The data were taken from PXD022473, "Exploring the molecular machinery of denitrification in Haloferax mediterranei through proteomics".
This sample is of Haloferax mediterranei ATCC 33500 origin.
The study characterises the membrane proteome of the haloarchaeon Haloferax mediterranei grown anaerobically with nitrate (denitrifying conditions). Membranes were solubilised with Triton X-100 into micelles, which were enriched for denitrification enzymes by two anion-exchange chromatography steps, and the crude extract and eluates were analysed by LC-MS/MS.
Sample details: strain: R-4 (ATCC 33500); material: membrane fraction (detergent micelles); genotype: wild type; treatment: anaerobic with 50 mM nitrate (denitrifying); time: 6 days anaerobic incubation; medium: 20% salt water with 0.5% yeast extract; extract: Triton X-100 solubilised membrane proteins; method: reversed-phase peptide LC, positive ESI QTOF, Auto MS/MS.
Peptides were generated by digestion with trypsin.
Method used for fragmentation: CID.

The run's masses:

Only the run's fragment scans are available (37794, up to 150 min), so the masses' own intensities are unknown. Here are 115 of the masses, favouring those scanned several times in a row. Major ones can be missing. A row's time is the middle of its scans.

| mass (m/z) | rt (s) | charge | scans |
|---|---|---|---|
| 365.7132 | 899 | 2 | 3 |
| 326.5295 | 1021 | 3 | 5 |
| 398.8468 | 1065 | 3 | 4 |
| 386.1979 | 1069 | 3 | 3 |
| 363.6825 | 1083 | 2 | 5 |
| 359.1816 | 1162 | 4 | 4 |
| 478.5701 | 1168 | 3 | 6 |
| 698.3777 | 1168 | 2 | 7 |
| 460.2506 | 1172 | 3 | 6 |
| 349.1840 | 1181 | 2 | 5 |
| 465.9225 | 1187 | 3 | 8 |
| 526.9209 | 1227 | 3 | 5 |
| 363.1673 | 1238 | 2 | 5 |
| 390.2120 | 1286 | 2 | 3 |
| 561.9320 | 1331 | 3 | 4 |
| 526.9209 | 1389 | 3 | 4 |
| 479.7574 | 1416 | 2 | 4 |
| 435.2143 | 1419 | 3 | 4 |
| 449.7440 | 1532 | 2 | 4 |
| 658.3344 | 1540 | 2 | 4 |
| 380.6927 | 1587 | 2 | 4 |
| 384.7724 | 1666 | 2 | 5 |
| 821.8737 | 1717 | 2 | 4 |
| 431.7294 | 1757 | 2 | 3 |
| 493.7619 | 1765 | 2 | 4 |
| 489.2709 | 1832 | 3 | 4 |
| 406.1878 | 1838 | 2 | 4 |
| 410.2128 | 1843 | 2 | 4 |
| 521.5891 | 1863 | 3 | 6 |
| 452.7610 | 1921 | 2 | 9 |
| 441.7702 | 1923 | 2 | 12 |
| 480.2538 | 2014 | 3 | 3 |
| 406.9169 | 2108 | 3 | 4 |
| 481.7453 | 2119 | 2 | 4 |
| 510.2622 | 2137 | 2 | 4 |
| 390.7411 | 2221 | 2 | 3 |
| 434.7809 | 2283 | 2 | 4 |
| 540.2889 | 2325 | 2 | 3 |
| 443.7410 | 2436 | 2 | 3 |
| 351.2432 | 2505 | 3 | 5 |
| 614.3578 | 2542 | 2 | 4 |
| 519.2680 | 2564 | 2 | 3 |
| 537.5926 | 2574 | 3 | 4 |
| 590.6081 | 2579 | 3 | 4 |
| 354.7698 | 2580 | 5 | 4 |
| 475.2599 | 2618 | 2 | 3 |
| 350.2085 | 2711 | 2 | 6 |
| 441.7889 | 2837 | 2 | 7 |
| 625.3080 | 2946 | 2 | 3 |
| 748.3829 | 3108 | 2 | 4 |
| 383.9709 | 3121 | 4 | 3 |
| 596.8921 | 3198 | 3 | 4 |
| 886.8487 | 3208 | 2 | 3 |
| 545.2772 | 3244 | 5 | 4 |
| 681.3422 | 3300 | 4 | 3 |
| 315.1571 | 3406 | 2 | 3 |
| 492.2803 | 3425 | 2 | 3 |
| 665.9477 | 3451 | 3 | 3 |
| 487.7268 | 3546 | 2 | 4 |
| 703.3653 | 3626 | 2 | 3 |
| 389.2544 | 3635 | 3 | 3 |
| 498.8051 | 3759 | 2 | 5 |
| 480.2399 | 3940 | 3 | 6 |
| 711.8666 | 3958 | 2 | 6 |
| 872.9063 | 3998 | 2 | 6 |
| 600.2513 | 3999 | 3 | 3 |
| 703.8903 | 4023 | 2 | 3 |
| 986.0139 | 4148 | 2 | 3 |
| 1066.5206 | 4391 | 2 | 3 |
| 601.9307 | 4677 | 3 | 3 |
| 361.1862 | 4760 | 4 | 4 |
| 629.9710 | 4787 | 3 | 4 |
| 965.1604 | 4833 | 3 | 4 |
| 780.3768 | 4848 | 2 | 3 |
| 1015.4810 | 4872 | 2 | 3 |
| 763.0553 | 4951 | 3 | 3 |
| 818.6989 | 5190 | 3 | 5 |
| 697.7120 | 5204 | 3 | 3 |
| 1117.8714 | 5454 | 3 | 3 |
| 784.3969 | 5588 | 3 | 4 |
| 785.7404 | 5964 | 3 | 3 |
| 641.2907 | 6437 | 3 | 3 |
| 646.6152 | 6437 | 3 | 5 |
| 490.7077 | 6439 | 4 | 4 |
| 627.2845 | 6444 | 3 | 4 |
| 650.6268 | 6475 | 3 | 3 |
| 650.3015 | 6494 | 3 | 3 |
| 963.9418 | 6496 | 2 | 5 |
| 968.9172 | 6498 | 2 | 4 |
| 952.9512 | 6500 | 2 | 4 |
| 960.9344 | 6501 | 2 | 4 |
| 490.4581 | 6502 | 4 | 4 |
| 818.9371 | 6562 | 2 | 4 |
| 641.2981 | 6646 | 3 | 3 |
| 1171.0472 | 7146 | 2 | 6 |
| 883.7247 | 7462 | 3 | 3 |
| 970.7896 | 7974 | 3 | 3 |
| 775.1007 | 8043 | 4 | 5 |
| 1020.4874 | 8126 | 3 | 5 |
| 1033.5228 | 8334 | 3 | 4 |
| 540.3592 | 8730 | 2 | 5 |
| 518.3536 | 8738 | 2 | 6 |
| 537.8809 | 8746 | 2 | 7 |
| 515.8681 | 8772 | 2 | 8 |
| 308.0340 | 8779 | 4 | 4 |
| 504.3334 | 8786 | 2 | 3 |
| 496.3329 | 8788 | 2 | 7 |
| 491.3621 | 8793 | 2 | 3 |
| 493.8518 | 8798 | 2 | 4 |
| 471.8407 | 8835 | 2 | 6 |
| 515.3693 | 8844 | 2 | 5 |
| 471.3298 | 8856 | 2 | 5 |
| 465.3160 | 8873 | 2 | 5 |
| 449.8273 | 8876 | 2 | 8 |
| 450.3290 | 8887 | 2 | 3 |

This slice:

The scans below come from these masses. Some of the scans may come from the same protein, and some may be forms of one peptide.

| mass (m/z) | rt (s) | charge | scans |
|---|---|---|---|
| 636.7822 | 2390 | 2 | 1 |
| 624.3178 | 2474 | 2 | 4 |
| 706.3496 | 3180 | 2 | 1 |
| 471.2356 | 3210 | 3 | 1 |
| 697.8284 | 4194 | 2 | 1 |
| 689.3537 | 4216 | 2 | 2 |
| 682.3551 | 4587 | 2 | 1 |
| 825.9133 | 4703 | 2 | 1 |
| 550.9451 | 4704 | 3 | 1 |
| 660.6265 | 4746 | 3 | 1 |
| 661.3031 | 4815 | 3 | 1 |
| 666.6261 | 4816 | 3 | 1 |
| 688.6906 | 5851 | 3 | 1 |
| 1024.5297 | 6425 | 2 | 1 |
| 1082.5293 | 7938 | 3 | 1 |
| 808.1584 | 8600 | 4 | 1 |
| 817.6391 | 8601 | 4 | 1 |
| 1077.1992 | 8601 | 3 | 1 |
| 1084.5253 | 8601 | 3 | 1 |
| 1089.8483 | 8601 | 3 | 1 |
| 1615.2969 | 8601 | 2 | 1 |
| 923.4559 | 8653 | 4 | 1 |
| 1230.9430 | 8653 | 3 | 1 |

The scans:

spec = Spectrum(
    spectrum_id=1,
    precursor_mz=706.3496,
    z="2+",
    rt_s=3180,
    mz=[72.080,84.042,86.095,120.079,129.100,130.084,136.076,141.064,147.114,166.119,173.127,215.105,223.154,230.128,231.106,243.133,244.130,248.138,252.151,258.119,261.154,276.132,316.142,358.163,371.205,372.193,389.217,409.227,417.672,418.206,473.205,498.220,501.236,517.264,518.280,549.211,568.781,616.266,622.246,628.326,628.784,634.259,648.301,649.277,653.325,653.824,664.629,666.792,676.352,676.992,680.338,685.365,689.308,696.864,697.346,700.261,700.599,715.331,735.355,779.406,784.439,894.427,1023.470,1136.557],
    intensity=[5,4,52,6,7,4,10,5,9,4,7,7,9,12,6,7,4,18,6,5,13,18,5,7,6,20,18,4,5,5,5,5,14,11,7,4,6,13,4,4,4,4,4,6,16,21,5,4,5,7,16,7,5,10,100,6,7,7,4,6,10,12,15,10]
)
Identified fragments: 147.114 y1; 261.154 y2; 517.264 y4; 680.338 y5; 779.406 y6; 894.427 y7; 1136.557 y9; 568.781 y9^2; 276.132 b2; 389.217 b3; 1023.470 b8; 130.084 y1-NH3; 244.130 y2-NH3; 258.119 b2-H2O; 371.205 b3-H2O; 372.193 b3-NH3; 501.236 b4-NH3; 616.266 b5-NH3; 715.331 b6-NH3; 248.138 a2; 697.346 precursor-H2O^2; 243.133 internal LE; 72.080 imm V; 86.095 imm L/I; 120.079 imm F; 136.076 imm Y
Sequence: QFLEDVYQQNK
Chance of being right: 99%
Source protein: Poly(3-hydroxyalkanoate) polymerase subunit PhaC (phaC, I3R9Z4)

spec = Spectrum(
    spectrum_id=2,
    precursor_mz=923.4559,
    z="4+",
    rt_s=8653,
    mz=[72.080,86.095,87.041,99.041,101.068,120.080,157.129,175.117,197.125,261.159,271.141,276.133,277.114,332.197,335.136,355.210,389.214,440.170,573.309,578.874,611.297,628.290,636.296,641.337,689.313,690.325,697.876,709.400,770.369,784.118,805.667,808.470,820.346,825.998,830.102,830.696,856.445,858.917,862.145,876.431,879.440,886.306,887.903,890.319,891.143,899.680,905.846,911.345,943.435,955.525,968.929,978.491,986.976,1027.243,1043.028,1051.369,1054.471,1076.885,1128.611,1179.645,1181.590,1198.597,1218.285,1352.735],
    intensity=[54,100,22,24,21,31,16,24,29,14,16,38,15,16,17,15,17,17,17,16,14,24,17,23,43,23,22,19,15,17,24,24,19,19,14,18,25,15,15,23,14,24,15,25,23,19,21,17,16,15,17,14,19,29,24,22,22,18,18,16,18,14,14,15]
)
Identified fragments: 175.117 y1; 709.400 y5; 355.210 y5^2; 808.470 y6; 955.525 y7; 697.876 y11^2; 1181.590 y9-NH3; 271.141 internal GNV; 276.133 internal AFG; 332.197 internal FAL; 689.313 internal PSEFLD; 72.080 imm V; 86.095 imm L/I; 120.080 imm F
Sequence: AVTDAFGNVPSEFLDVGFALMDPVENFVTK(carb)YVR
Chance of being right: 40%
Source protein: Poly(3-hydroxyalkanoate) polymerase subunit PhaC (phaC, I3R9Z4), if the peptide is right

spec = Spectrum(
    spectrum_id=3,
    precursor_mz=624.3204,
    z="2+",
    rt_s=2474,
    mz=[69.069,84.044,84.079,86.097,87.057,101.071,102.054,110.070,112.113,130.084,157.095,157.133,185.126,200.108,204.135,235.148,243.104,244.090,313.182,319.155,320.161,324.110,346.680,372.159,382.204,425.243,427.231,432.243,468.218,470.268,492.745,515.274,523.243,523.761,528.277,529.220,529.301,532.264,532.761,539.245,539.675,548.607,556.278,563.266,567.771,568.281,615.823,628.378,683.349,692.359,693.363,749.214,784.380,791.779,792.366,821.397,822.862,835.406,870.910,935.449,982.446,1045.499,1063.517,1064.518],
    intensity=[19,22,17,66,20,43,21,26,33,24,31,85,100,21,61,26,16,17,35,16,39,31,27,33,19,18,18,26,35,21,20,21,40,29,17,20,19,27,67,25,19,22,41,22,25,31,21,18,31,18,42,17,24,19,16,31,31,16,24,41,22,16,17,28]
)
Identified fragments: 204.135 y2; 319.155 y3; 432.243 y4; 692.359 y6; 346.680 y6^2; 821.397 y7; 935.449 y8; 468.218 y8^2; 1063.517 y9; 532.264 y9^2; 567.771 y10^2; 185.126 b2; 313.182 b3; 427.231 b4; 556.278 b5; 130.084 y1-NH3; 1045.499 y9-H2O; 523.243 y9-H2O^2; 539.245 b5-NH3; 157.133 a2; 528.277 a5; 244.090 internal NE; 84.044 imm E-H2O; 84.079 imm K-NH3; 86.097 imm L/I; 101.071 imm Q; 102.054 imm E
Sequence: LAQNELM(ox)LDGK
Chance of being right: 99%
Source protein: Poly(3-hydroxyalkanoate) polymerase subunit PhaC (phaC, I3R9Z4)

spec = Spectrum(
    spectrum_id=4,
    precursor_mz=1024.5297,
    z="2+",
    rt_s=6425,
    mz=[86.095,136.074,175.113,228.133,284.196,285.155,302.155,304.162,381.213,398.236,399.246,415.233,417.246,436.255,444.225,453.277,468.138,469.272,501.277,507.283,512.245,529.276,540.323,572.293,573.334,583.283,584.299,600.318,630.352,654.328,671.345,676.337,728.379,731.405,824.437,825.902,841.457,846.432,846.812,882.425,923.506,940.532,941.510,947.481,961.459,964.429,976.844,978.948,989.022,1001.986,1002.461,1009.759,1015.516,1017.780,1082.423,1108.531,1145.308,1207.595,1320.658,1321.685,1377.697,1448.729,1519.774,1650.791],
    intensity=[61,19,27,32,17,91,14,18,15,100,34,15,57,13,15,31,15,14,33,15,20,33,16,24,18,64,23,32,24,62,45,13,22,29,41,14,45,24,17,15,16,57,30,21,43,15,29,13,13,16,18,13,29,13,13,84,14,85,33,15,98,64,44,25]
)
Identified fragments: 304.162 y2; 417.246 y3; 573.334 y5; 630.352 y6; 731.405 y7; 846.432 y8; 961.459 y9; 1108.531 y10; 1207.595 y11; 1320.658 y12; 1377.697 y13; 1448.729 y14; 1519.774 y15; 1650.791 y16; 825.902 y16^2; 228.133 b2; 285.155 b3; 398.236 b4; 529.276 b5; 600.318 b6; 671.345 b7; 728.379 b8; 841.457 b9; 940.532 b10; 381.213 b4-NH3; 512.245 b5-NH3; 583.283 b6-NH3; 654.328 b7-NH3; 824.437 b9-NH3; 923.506 b10-NH3; 1015.516 precursor-H2O^2; 284.196 internal LGL; 415.233 internal LGLM; 86.095 imm L/I
Sequence: NLGLMAAGLVFDDTGGVLER
Chance of being right: 99%
Source protein: Poly(3-hydroxyalkanoate) polymerase subunit PhaC (phaC, I3R9Z4)

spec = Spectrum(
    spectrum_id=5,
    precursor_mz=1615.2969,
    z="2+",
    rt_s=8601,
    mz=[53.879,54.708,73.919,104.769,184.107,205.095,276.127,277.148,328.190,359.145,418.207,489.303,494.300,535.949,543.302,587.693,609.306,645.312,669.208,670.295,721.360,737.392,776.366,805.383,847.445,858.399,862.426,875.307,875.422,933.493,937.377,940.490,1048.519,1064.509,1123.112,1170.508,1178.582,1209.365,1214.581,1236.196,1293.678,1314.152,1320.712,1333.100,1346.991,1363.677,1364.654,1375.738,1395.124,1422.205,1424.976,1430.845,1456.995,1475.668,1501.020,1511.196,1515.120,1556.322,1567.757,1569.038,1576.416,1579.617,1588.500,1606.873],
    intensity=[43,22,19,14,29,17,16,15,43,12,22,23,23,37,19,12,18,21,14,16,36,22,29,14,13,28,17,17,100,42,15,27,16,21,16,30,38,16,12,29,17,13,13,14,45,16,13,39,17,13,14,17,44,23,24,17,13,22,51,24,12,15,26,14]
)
Identified fragments: 494.300 y4; 737.392 y6; 933.493 y8; 1048.519 y9; 1363.677 y12; 1567.757 y14; 1422.205 y26^2; 776.366 b8; 875.422 b9; 858.399 b9-NH3; 418.207 internal FGNV
Sequence: AVTDAFGNVPSEFLDVGFALMDPVENFVTK
Chance of being right: 90%
Source protein: Poly(3-hydroxyalkanoate) polymerase subunit PhaC (phaC, I3R9Z4)

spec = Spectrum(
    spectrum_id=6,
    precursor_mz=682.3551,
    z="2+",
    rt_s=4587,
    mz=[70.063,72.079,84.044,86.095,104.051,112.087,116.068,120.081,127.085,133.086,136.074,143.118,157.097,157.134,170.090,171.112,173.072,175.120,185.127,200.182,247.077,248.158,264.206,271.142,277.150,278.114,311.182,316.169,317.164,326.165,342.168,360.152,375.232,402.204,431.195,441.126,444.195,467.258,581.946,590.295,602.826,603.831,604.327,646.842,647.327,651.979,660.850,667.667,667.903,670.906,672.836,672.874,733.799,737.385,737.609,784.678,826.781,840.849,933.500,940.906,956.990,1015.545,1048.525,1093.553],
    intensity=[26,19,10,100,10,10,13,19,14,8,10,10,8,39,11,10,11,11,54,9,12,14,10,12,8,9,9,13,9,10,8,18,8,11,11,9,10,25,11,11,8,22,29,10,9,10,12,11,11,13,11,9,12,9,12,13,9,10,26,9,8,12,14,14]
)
Against scan 5, the neutral mass is about 1865.88 Da lighter. Recurring here: scan 5's y6, y8 and y9.
Identified fragments: 248.158 y2; 737.385 y6; 933.500 y8; 467.258 y8^2; 1048.525 y9; 590.295 y10^2; 646.842 y11^2; 185.127 b2; 316.169 b3; 431.195 b4; 157.134 a2; 247.077 internal MD; 70.063 imm P; 72.079 imm V; 84.044 imm E-H2O; 86.095 imm L/I; 104.051 imm M; 120.081 imm F
Sequence: ALMDPVENFVTK
Chance of being right: 99%
Source protein: Poly(3-hydroxyalkanoate) polymerase subunit PhaC (phaC, I3R9Z4)

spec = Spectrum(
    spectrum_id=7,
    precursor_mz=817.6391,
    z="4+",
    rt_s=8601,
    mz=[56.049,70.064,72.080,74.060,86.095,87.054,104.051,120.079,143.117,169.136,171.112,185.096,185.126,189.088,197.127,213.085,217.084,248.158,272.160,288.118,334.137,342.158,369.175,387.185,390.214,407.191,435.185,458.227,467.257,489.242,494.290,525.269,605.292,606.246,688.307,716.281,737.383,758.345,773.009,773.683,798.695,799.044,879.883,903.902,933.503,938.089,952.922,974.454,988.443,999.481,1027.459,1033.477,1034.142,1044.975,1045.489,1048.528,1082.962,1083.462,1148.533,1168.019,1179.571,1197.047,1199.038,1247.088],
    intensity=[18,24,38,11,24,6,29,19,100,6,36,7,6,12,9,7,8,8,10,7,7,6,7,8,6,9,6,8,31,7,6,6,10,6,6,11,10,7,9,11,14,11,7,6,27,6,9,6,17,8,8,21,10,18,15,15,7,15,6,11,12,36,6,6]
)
Identified fragments: 74.060 y1^2; 248.158 y2; 494.290 y4; 737.383 y6; 933.503 y8; 467.257 y8^2; 1048.528 y9; 1179.571 y10; 1148.533 y20^2; 1197.047 y21^2; 171.112 b2; 272.160 b3; 387.185 b4; 458.227 b5; 605.292 b6; 369.175 b4-H2O; 758.345 b8-H2O; 143.117 a2; 197.127 internal VP; 213.085 internal DP; 288.118 internal TDA; 334.137 internal DAF; 435.185 internal TDAF; 70.064 imm P; 72.080 imm V; 86.095 imm L/I; 87.054 imm N; 104.051 imm M; 120.079 imm F
Sequence: AVTDAFGNVPSEFLDVGFALMDPVENFVTK, carrying a calcium ion in place of two protons (+37.947 Da) at an undetermined site
Chance of being right: 40%
Source protein: Poly(3-hydroxyalkanoate) polymerase subunit PhaC (phaC, I3R9Z4), if the peptide is right

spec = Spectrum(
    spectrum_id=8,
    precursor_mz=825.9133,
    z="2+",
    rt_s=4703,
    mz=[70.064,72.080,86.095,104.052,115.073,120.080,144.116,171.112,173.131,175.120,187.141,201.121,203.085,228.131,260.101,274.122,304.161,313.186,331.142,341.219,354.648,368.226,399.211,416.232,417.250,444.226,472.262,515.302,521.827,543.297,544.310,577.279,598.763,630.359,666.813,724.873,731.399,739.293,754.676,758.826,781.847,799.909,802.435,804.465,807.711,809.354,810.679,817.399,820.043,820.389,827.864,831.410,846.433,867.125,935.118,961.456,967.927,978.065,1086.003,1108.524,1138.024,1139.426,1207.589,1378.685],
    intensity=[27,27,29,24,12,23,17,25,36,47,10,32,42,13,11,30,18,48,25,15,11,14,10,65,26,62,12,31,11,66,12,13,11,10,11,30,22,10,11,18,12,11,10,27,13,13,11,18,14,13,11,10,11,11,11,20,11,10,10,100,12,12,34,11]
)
Relative to scan 4, the neutral mass is about 397.23 Da lighter. Shared peaks include scan 4's y2, y3, y6, y7, y8, y9, y10 and y11. Shifted by that mass: scan 4's b6 to 203.085 (b2 here), b8 to 331.142 (b4 here), b9 to 444.226 (b5 here), b10 to 543.297 (b6 here).
Identified fragments: 175.120 y1; 304.161 y2; 417.250 y3; 630.359 y6; 731.399 y7; 846.433 y8; 961.456 y9; 1108.524 y10; 1207.589 y11; 724.873 y14^2; 203.085 b2; 274.122 b3; 331.142 b4; 444.226 b5; 543.297 b6; 416.232 a5; 515.302 a6; 817.399 precursor-NH3^2; 171.112 internal GL; 313.186 internal AAGL; 341.219 internal AGLV; 72.080 imm V; 86.095 imm L/I; 104.052 imm M; 120.080 imm F
Sequence: MAAGLVFDDTGGVLER
Chance of being right: 99%
Source protein: Poly(3-hydroxyalkanoate) polymerase subunit PhaC (phaC, I3R9Z4)

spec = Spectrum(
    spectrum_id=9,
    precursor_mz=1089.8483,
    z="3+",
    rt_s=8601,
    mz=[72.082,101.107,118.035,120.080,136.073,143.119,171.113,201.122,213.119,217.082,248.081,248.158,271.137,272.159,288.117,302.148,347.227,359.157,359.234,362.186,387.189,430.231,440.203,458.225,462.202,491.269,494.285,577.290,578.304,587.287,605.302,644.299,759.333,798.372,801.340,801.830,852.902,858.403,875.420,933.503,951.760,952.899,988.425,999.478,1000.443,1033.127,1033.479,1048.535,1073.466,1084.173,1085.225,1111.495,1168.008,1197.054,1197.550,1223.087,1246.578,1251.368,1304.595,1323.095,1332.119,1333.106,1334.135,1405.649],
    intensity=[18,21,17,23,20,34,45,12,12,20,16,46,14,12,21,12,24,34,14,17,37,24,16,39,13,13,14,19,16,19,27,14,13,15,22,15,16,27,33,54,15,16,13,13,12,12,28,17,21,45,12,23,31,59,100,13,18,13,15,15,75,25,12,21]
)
Identified fragments: 248.158 y2; 347.227 y3; 933.503 y8; 1048.535 y9; 1197.054 y21^2; 1246.578 y22^2; 1332.119 y24^2; 1405.649 y25^2; 171.113 b2; 272.159 b3; 387.189 b4; 458.225 b5; 605.302 b6; 875.420 b9; 1323.095 y24-H2O^2; 587.287 b6-H2O; 644.299 b7-H2O; 759.333 b8-NH3; 858.403 b9-NH3; 143.119 a2; 430.231 a5; 1084.173 precursor-NH3^3; 201.122 internal VT; 217.082 internal TD; 288.117 internal TDA; 72.082 imm V; 101.107 imm K; 120.080 imm F; 1197.550 y21^2+i
Sequence: AVTDAFGNVPSEFLDVGFALMDPVENFVTK + a calcium ion in place of two protons (+37.947 Da) (site open)
Chance of being right: 40%
Source protein: Poly(3-hydroxyalkanoate) polymerase subunit PhaC (phaC, I3R9Z4), if the peptide is right

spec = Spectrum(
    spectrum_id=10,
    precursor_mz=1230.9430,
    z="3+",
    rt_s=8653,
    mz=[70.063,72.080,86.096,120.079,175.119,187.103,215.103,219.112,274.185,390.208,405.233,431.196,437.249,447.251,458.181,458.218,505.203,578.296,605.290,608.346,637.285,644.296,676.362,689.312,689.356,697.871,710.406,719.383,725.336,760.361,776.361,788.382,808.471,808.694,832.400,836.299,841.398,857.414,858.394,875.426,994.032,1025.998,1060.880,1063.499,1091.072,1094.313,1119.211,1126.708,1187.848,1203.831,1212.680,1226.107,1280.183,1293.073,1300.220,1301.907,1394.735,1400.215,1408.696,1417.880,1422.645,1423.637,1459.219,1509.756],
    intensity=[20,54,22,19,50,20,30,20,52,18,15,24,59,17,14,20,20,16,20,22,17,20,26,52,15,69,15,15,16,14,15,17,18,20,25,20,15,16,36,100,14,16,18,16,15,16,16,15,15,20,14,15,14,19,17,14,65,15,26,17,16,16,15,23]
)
Identified fragments: 175.119 y1; 274.185 y2; 437.249 y3; 608.346 y4; 808.471 y6; 1394.735 y11; 697.871 y11^2; 1509.756 y12; 1408.696 y24^2; 458.218 b5; 605.290 b6; 776.361 b8; 875.426 b9; 689.356 y11-NH3^2; 1400.215 y24-NH3^2; 644.296 b7-H2O; 857.414 b9-H2O; 858.394 b9-NH3; 215.103 internal DV; 219.112 internal AF; 431.196 internal ALMD; 689.312 internal PSEFLD; 70.063 imm P; 72.080 imm V; 86.096 imm L/I; 120.079 imm F
Sequence: AVTDAFGNVPSEFLDVGFALMDPVENFVTK(carb)YVR
Chance of being right: 40%
Source protein: Poly(3-hydroxyalkanoate) polymerase subunit PhaC (phaC, I3R9Z4), if the peptide is right

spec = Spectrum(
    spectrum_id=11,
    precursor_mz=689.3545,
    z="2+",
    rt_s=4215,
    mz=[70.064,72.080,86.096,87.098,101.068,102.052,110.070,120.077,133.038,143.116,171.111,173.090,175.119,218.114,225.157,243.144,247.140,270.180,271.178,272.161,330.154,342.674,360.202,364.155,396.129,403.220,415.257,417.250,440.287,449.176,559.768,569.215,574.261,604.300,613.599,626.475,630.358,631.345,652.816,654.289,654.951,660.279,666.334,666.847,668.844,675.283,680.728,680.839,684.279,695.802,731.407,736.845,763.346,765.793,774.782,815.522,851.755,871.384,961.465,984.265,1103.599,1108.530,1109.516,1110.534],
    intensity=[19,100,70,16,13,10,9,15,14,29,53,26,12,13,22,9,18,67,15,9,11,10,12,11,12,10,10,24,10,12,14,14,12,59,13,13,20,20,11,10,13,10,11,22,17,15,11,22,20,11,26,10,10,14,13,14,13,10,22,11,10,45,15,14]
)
Against scan 8, the neutral mass is about 273.12 Da lighter. The peaks in common include scan 8's y1, y6, y7 and y10. Shifted by that mass: scan 8's b5 to 171.111 (b2 here), b6 to 270.180 (b3 here).
Identified fragments: 175.119 y1; 630.358 y6; 731.407 y7; 1108.530 y10; 604.300 y11^2; 171.111 b2; 270.180 b3; 417.250 b4; 961.465 b10; 143.116 a2; 680.839 precursor-NH3^2; 72.080 imm V; 86.096 imm L/I; 87.098 imm L/I+i
Sequence: GLVFDDTGGVLER
Chance of being right: 99%
Source protein: Poly(3-hydroxyalkanoate) polymerase subunit PhaC (phaC, I3R9Z4)

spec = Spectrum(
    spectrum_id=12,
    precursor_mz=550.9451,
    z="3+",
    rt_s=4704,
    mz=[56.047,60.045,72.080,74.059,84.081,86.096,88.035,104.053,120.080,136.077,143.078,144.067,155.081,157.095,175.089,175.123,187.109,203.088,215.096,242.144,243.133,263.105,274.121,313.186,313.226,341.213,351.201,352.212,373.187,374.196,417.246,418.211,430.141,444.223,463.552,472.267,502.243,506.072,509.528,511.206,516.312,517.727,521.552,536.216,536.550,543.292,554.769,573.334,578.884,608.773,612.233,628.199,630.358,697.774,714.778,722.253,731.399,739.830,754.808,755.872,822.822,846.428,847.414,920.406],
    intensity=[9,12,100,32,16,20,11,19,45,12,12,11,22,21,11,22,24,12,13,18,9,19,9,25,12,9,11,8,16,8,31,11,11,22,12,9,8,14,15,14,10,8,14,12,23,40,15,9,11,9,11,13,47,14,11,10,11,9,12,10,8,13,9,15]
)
The same neutral mass as scan 8, at another charge and at about the same time. Recurring here: scan 8's b2, b3, b5, b6, y3, y6, y7 and y8.
Identified fragments: 417.246 y3; 516.312 y4; 573.334 y5; 630.358 y6; 731.399 y7; 846.428 y8; 554.769 y10^2; 203.088 b2; 274.121 b3; 444.223 b5; 543.292 b6; 920.406 b9; 175.089 a2; 157.095 internal GV; 243.133 internal LE; 313.186 internal AAGL; 72.080 imm V; 74.059 imm T; 86.096 imm L/I; 104.053 imm M; 120.080 imm F
Sequence: MAAGLVFDDTGGVLER
Chance of being right: 99%
Source protein: Poly(3-hydroxyalkanoate) polymerase subunit PhaC (phaC, I3R9Z4)

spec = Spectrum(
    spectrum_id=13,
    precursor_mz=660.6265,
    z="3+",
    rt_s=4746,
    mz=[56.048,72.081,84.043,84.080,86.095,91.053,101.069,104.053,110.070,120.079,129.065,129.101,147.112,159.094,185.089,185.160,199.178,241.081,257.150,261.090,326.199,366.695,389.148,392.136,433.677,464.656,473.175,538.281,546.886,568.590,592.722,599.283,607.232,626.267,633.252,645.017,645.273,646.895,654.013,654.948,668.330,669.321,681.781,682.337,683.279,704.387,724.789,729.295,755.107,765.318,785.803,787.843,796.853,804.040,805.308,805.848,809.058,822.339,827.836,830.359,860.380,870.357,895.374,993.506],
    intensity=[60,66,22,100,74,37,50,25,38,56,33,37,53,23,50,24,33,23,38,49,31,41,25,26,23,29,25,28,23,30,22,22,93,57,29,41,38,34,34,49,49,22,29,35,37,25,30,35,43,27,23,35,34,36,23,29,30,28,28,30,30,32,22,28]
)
Identified fragments: 147.112 y1; 668.330 y6; 860.380 y15^2; 261.090 b2; 389.148 b3; 129.101 y1-H2O; 787.843 y14-NH3^2; 654.948 precursor-NH3^3; 72.081 imm V; 84.043 imm E-H2O; 84.080 imm K-NH3; 86.095 imm L/I; 104.053 imm M; 159.094 imm W
Sequence: MEQWLSDGIDVAGETYK and a potassium ion in place of a proton (+37.956 Da), position not fixed by the fragments
Chance of being right: 30%
Source protein: Poly(3-hydroxyalkanoate) polymerase subunit PhaC (phaC, I3R9Z4), if the peptide is right

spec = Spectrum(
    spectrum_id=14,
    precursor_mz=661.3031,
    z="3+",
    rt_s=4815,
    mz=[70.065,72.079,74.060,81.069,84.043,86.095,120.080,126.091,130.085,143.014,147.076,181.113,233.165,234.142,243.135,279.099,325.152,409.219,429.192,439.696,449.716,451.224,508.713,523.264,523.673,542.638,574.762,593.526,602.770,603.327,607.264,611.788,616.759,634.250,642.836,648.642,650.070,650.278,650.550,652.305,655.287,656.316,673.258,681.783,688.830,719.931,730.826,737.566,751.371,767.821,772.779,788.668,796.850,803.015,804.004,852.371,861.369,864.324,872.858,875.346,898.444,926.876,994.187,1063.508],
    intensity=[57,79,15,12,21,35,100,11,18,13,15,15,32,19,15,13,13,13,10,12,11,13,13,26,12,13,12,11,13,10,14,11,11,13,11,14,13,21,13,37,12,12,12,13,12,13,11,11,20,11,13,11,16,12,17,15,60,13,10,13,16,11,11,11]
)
Identified fragments: 409.219 y3; 523.264 y4; 652.305 y5; 751.371 y6; 898.444 y7; 796.850 y13^2; 861.369 y14^2; 681.783 y11-NH3^2; 730.826 y12-H2O^2; 852.371 y14-H2O^2; 233.165 a2; 72.079 imm V; 84.043 imm E-H2O; 86.095 imm L/I; 120.080 imm F
Sequence: LFENVENESFVENFSR with a sodium ion in place of a proton (+21.982 Da) (unlocalised)
Chance of being right: 40%
Source protein: Poly(3-hydroxyalkanoate) polymerase subunit PhaC (phaC, I3R9Z4), if the peptide is right

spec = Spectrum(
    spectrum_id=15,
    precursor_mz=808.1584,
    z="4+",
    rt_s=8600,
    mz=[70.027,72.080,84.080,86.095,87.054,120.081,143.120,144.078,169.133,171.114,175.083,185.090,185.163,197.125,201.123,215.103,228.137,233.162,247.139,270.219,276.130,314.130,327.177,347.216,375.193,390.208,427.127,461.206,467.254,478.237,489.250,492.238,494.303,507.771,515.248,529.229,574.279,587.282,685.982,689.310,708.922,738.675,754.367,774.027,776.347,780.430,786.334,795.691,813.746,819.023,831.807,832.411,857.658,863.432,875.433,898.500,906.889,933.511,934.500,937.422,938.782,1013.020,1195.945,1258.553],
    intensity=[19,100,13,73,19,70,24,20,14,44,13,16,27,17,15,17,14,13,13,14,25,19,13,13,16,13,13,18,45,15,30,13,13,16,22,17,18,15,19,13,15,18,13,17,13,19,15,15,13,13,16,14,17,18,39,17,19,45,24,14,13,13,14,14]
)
Same neutral mass as scan 5, at another charge and at about the same time. The peaks in common include scan 5's b9, y4 and y8.
Identified fragments: 494.303 y4; 933.511 y8; 467.254 y8^2; 171.114 b2; 875.433 b9; 1013.020 y18-NH3^2; 587.282 b6-H2O; 143.120 a2; 390.208 internal EFL; 461.206 internal PSEF; 72.080 imm V; 84.080 imm K-NH3; 86.095 imm L/I; 120.081 imm F
Sequence: AVTDAFGNVPSEFLDVGFALMDPVENFVTK
Chance of being right: 60%
Source protein: Poly(3-hydroxyalkanoate) polymerase subunit PhaC (phaC, I3R9Z4), if the peptide is right

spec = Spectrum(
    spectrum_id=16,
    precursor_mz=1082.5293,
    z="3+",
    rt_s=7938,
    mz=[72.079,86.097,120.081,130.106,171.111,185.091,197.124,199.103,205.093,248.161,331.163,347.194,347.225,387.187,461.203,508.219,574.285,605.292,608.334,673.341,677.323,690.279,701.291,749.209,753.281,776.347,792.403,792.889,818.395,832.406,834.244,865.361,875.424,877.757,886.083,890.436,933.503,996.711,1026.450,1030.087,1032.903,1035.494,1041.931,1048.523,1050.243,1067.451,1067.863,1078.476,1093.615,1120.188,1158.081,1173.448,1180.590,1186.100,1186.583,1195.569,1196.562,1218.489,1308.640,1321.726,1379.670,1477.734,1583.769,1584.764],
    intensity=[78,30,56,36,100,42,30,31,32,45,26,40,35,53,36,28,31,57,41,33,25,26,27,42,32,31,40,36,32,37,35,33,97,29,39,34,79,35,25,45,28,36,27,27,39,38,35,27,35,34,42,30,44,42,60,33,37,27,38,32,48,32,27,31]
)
Relative to scan 5, the neutral mass is about 15.99 Da heavier. Shared peaks include scan 5's b9, y8 and y9. Moved by the same mass: that scan's y12 to 1379.670, y14 to 1583.769.
Identified fragments: 248.161 y2; 347.225 y3; 608.334 y5; 933.503 y8; 1048.523 y9; 1195.569 y10; 1308.640 y11; 1379.670 y12; 1583.769 y14; 792.403 y14^2; 1186.100 y21^2; 171.111 b2; 387.187 b4; 605.292 b6; 776.347 b8; 875.424 b9; 890.436 y16-H2O^2; 461.203 internal PSEF; 574.285 internal PSEFL; 72.079 imm V; 86.097 imm L/I; 120.081 imm F; 1196.562 y10+i; 1584.764 y14+i
Sequence: AVTDAFGNVPSEFLDVGFALM(ox)DPVENFVTK
Chance of being right: 90%
Source protein: Poly(3-hydroxyalkanoate) polymerase subunit PhaC (phaC, I3R9Z4)

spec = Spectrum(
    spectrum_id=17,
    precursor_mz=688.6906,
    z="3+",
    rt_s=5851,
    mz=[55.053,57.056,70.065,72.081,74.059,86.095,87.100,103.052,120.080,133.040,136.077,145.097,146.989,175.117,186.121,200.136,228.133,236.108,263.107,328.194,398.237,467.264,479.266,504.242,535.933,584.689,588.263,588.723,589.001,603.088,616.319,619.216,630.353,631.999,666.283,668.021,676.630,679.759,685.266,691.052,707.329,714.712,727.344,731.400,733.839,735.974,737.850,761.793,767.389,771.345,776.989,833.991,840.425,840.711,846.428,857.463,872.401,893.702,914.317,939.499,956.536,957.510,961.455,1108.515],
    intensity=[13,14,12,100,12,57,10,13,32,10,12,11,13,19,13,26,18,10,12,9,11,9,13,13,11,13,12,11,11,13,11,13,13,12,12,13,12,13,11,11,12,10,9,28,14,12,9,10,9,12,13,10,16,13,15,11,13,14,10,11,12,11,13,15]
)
Against scan 4, this peptide measures about 16.01 Da heavier. The peaks in common include that scan's b2, b4, y6, y7, y8, y9 and y10.
Identified fragments: 175.117 y1; 630.353 y6; 731.400 y7; 846.428 y8; 961.455 y9; 1108.515 y10; 228.133 b2; 398.237 b4; 727.344 b8-NH3; 840.425 b9-NH3; 939.499 b10-NH3; 200.136 a2; 72.081 imm V; 74.059 imm T; 86.095 imm L/I; 120.080 imm F; 87.100 imm L/I+i
Sequence: NLGLM(ox)AAGLVFDDTGGVLER
Chance of being right: 99%
Source protein: Poly(3-hydroxyalkanoate) polymerase subunit PhaC (phaC, I3R9Z4)

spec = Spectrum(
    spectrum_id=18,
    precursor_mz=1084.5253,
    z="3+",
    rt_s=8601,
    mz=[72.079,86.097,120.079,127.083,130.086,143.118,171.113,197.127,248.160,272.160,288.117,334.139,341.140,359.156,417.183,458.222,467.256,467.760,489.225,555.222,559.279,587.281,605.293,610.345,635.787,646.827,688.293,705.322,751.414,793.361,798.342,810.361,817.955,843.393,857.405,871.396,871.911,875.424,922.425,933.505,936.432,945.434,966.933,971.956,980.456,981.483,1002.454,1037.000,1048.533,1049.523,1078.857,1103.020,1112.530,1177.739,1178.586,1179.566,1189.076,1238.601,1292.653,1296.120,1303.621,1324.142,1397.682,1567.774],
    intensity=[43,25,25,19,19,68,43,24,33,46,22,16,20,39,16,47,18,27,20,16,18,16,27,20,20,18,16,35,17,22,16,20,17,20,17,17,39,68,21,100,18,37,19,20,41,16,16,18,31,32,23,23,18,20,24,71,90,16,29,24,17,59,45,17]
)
Identified fragments: 248.160 y2; 933.505 y8; 467.256 y8^2; 1048.533 y9; 1179.566 y10; 1292.653 y11; 646.827 y11^2; 1567.774 y14; 1189.076 y21^2; 1238.601 y22^2; 1324.142 y24^2; 1397.682 y25^2; 171.113 b2; 272.160 b3; 458.222 b5; 605.293 b6; 875.424 b9; 130.086 y1-NH3; 587.281 b6-H2O; 857.405 b9-H2O; 143.118 a2; 1078.857 precursor-NH3^3; 197.127 internal VP; 288.117 internal TDA; 334.139 internal DAF; 72.079 imm V; 86.097 imm L/I; 120.079 imm F
Sequence: AVTDAFGNVPSEFLDVGFALMDPVENFVTK with a sodium ion in place of a proton (+21.982 Da); the site is not settled
Chance of being right: 40%
Source protein: Poly(3-hydroxyalkanoate) polymerase subunit PhaC (phaC, I3R9Z4), if the peptide is right

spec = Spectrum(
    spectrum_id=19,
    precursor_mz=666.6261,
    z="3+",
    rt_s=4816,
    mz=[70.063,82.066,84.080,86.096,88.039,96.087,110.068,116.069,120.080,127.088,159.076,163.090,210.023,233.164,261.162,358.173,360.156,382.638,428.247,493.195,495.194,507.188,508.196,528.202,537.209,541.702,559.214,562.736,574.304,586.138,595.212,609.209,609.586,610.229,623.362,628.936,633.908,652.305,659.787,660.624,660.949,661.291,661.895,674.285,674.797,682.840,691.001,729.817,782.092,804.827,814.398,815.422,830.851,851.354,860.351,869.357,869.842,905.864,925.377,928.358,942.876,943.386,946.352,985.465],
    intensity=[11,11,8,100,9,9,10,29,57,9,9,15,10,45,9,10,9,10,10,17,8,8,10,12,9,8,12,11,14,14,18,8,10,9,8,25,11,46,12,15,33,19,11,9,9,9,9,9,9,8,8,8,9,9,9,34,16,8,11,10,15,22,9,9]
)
Identified fragments: nothing assigned
Sequence: not identified

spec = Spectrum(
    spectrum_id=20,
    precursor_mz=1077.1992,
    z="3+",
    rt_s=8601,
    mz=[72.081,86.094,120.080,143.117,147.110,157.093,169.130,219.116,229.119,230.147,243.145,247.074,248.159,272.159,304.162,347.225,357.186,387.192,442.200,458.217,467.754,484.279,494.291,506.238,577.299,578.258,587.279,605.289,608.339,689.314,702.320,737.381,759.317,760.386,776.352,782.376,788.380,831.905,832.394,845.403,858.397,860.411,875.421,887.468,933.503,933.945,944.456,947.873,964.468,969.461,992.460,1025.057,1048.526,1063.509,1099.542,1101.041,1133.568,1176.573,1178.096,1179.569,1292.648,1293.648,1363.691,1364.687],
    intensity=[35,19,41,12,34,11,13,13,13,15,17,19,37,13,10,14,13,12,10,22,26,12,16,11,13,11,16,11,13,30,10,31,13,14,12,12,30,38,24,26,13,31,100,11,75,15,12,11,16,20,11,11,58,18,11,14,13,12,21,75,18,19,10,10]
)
Same neutral mass as scan 5, in a different charge state and at about the same time. Shared peaks include that scan's b8, b9, y4, y6, y8, y9 and y12.
Identified fragments: 147.110 y1; 248.159 y2; 347.225 y3; 494.291 y4; 608.339 y5; 737.381 y6; 933.503 y8; 1048.526 y9; 1179.569 y10; 1292.648 y11; 1363.691 y12; 1178.096 y21^2; 272.159 b3; 387.192 b4; 458.217 b5; 605.289 b6; 776.352 b8; 875.421 b9; 230.147 y2-H2O; 587.279 b6-H2O; 759.317 b8-NH3; 858.397 b9-NH3; 143.117 a2; 577.299 a6; 229.119 internal LD; 247.074 internal MD; 304.162 internal VGF; 689.314 internal PSEFLD; 72.081 imm V; 86.094 imm L/I; 120.080 imm F; 1293.648 y11+i; 1364.687 y12+i
Sequence: AVTDAFGNVPSEFLDVGFALMDPVENFVTK
Chance of being right: 99%
Source protein: Poly(3-hydroxyalkanoate) polymerase subunit PhaC (phaC, I3R9Z4)

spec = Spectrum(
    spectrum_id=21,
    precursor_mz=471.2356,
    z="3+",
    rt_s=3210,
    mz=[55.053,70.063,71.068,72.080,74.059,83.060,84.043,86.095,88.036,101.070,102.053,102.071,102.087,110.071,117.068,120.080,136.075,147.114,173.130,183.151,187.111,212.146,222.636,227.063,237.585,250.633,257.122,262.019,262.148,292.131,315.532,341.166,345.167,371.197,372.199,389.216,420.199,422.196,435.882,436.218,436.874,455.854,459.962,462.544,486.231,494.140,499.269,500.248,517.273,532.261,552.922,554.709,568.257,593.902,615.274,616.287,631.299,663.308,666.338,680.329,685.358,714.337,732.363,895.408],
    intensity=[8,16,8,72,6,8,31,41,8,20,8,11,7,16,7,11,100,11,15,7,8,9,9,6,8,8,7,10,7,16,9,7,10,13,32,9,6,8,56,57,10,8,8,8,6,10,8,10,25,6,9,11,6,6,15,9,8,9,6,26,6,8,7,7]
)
The same neutral mass as scan 1, in a different charge state. Recurring here: that scan's b3, y1, y4 and y5.
Identified fragments: 147.114 y1; 74.059 y1^2; 517.273 y4; 680.329 y5; 389.216 b3; 732.363 b6; 895.408 b7; 663.308 y5-NH3; 372.199 b3-NH3; 500.248 b4-H2O; 615.274 b5-H2O; 714.337 b6-H2O; 101.070 a1; 257.122 internal QQ; 72.080 imm V; 84.043 imm E-H2O; 86.095 imm L/I; 120.080 imm F; 136.075 imm Y
Sequence: QFLEDVYQQNK
Chance of being right: 90%
Source protein: Poly(3-hydroxyalkanoate) polymerase subunit PhaC (phaC, I3R9Z4)

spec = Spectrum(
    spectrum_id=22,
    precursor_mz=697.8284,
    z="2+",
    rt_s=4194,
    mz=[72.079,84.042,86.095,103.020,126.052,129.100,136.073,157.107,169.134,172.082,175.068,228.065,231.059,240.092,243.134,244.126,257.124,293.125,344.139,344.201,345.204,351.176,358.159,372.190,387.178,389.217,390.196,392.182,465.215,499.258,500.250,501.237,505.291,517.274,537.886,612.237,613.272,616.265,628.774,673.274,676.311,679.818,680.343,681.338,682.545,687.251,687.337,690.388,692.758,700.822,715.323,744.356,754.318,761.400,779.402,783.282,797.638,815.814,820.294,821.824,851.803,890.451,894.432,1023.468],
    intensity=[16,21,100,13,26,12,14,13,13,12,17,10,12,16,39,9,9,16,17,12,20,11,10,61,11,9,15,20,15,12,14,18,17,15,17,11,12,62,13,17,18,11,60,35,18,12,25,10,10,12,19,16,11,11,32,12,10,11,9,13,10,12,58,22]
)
Against scan 1, this peptide measures about 17.04 Da lighter. Shared peaks include that scan's y4, y5, y6 and y7.
Identified fragments: 389.217 y3; 517.274 y4; 680.343 y5; 779.402 y6; 894.432 y7; 1023.468 y8; 372.190 b3; 501.237 b4; 616.265 b5; 715.323 b6; 244.126 y2-NH3; 500.250 y4-NH3; 344.201 a3; 687.337 a6; 243.134 internal LE; 257.124 internal QQ; 358.159 internal LED; 72.079 imm V; 86.095 imm L/I
Sequence: (pyro)-QFLEDVYQQNK
Chance of being right: 90%
Source protein: Poly(3-hydroxyalkanoate) polymerase subunit PhaC (phaC, I3R9Z4)

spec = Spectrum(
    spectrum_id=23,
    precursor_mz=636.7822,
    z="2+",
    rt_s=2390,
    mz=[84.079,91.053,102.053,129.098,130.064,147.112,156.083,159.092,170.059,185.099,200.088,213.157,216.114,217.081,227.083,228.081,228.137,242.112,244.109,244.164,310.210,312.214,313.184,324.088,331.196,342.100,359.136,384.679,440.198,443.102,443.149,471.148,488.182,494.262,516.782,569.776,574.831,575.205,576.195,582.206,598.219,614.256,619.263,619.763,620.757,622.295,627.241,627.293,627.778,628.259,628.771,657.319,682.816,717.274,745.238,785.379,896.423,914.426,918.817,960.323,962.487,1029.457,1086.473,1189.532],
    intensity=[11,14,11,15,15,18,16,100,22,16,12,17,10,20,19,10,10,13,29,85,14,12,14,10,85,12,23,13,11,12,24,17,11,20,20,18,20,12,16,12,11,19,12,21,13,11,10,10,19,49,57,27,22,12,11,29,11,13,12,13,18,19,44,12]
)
Identified fragments: 147.112 y1; 244.164 y2; 331.196 y3; 494.262 y4; 657.319 y5; 785.379 y6; 914.426 y7; 1029.457 y8; 1086.473 y9; 244.109 b2; 359.136 b3; 488.182 b4; 313.184 y3-H2O; 384.679 y6-NH3^2; 896.423 y7-H2O; 598.219 b5-H2O; 216.114 a2; 627.778 precursor-H2O^2; 628.259 precursor-NH3^2; 159.092 imm W
Sequence: WGDEQYYSPK
Chance of being right: 99%
Source protein: Poly(3-hydroxyalkanoate) polymerase subunit PhaC (phaC, I3R9Z4)

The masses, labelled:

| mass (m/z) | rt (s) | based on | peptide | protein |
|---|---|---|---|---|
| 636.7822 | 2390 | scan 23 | WGDEQYYSPK | phaC |
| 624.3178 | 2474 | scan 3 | LAQNELM(ox)LDGK | phaC |
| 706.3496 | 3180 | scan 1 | QFLEDVYQQNK | phaC |
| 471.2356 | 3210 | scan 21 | QFLEDVYQQNK | phaC |
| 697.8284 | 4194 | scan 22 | (pyro)-QFLEDVYQQNK | phaC |
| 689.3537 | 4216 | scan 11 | GLVFDDTGGVLER | phaC |
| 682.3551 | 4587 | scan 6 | ALMDPVENFVTK | phaC |
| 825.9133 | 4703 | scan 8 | MAAGLVFDDTGGVLER | phaC |
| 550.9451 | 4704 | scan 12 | MAAGLVFDDTGGVLER | phaC |
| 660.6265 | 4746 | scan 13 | MEQWLSDGIDVAGETYK with a potassium ion in place of a proton (+37.956 Da) (unlocalised) (only a guess) | phaC, if the peptide is right |
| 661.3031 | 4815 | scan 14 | LFENVENESFVENFSR + a sodium ion in place of a proton (+21.982 Da) (site open) (only a guess) | phaC, if the peptide is right |
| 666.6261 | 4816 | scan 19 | unknown | - |
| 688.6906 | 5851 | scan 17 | NLGLM(ox)AAGLVFDDTGGVLER | phaC |
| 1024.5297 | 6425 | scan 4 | NLGLMAAGLVFDDTGGVLER | phaC |
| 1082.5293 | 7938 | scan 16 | AVTDAFGNVPSEFLDVGFALM(ox)DPVENFVTK | phaC |
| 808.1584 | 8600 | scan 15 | AVTDAFGNVPSEFLDVGFALMDPVENFVTK (uncertain) | phaC, if the peptide is right |
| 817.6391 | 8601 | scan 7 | AVTDAFGNVPSEFLDVGFALMDPVENFVTK with a calcium ion in place of two protons (+37.947 Da) (unlocalised) (only a guess) | phaC, if the peptide is right |
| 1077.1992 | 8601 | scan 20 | AVTDAFGNVPSEFLDVGFALMDPVENFVTK | phaC |
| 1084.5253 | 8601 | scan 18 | AVTDAFGNVPSEFLDVGFALMDPVENFVTK with a sodium ion in place of a proton (+21.982 Da) (unlocalised) (only a guess) | phaC, if the peptide is right |
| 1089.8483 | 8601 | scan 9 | AVTDAFGNVPSEFLDVGFALMDPVENFVTK plus a calcium ion in place of two protons (+37.947 Da), site not determined (only a guess) | phaC, if the peptide is right |
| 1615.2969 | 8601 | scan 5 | AVTDAFGNVPSEFLDVGFALMDPVENFVTK | phaC |
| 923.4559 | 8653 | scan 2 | AVTDAFGNVPSEFLDVGFALMDPVENFVTK(carb)YVR (only a guess) | phaC, if the peptide is right |
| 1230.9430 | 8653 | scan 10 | AVTDAFGNVPSEFLDVGFALMDPVENFVTK(carb)YVR (only a guess) | phaC, if the peptide is right |

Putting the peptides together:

- Scans 1, 3, 4, 5, 6, 8, 11, 12, 16, 17, 20, 21, 22 and 23: 8 peptides of Poly(3-hydroxyalkanoate) polymerase subunit PhaC (phaC, I3R9Z4). These scans cover residues 169-228 and 265-286 of its 492 residues. Scans 2, 7, 9, 10, 13, 14, 15 and 18 may belong here too.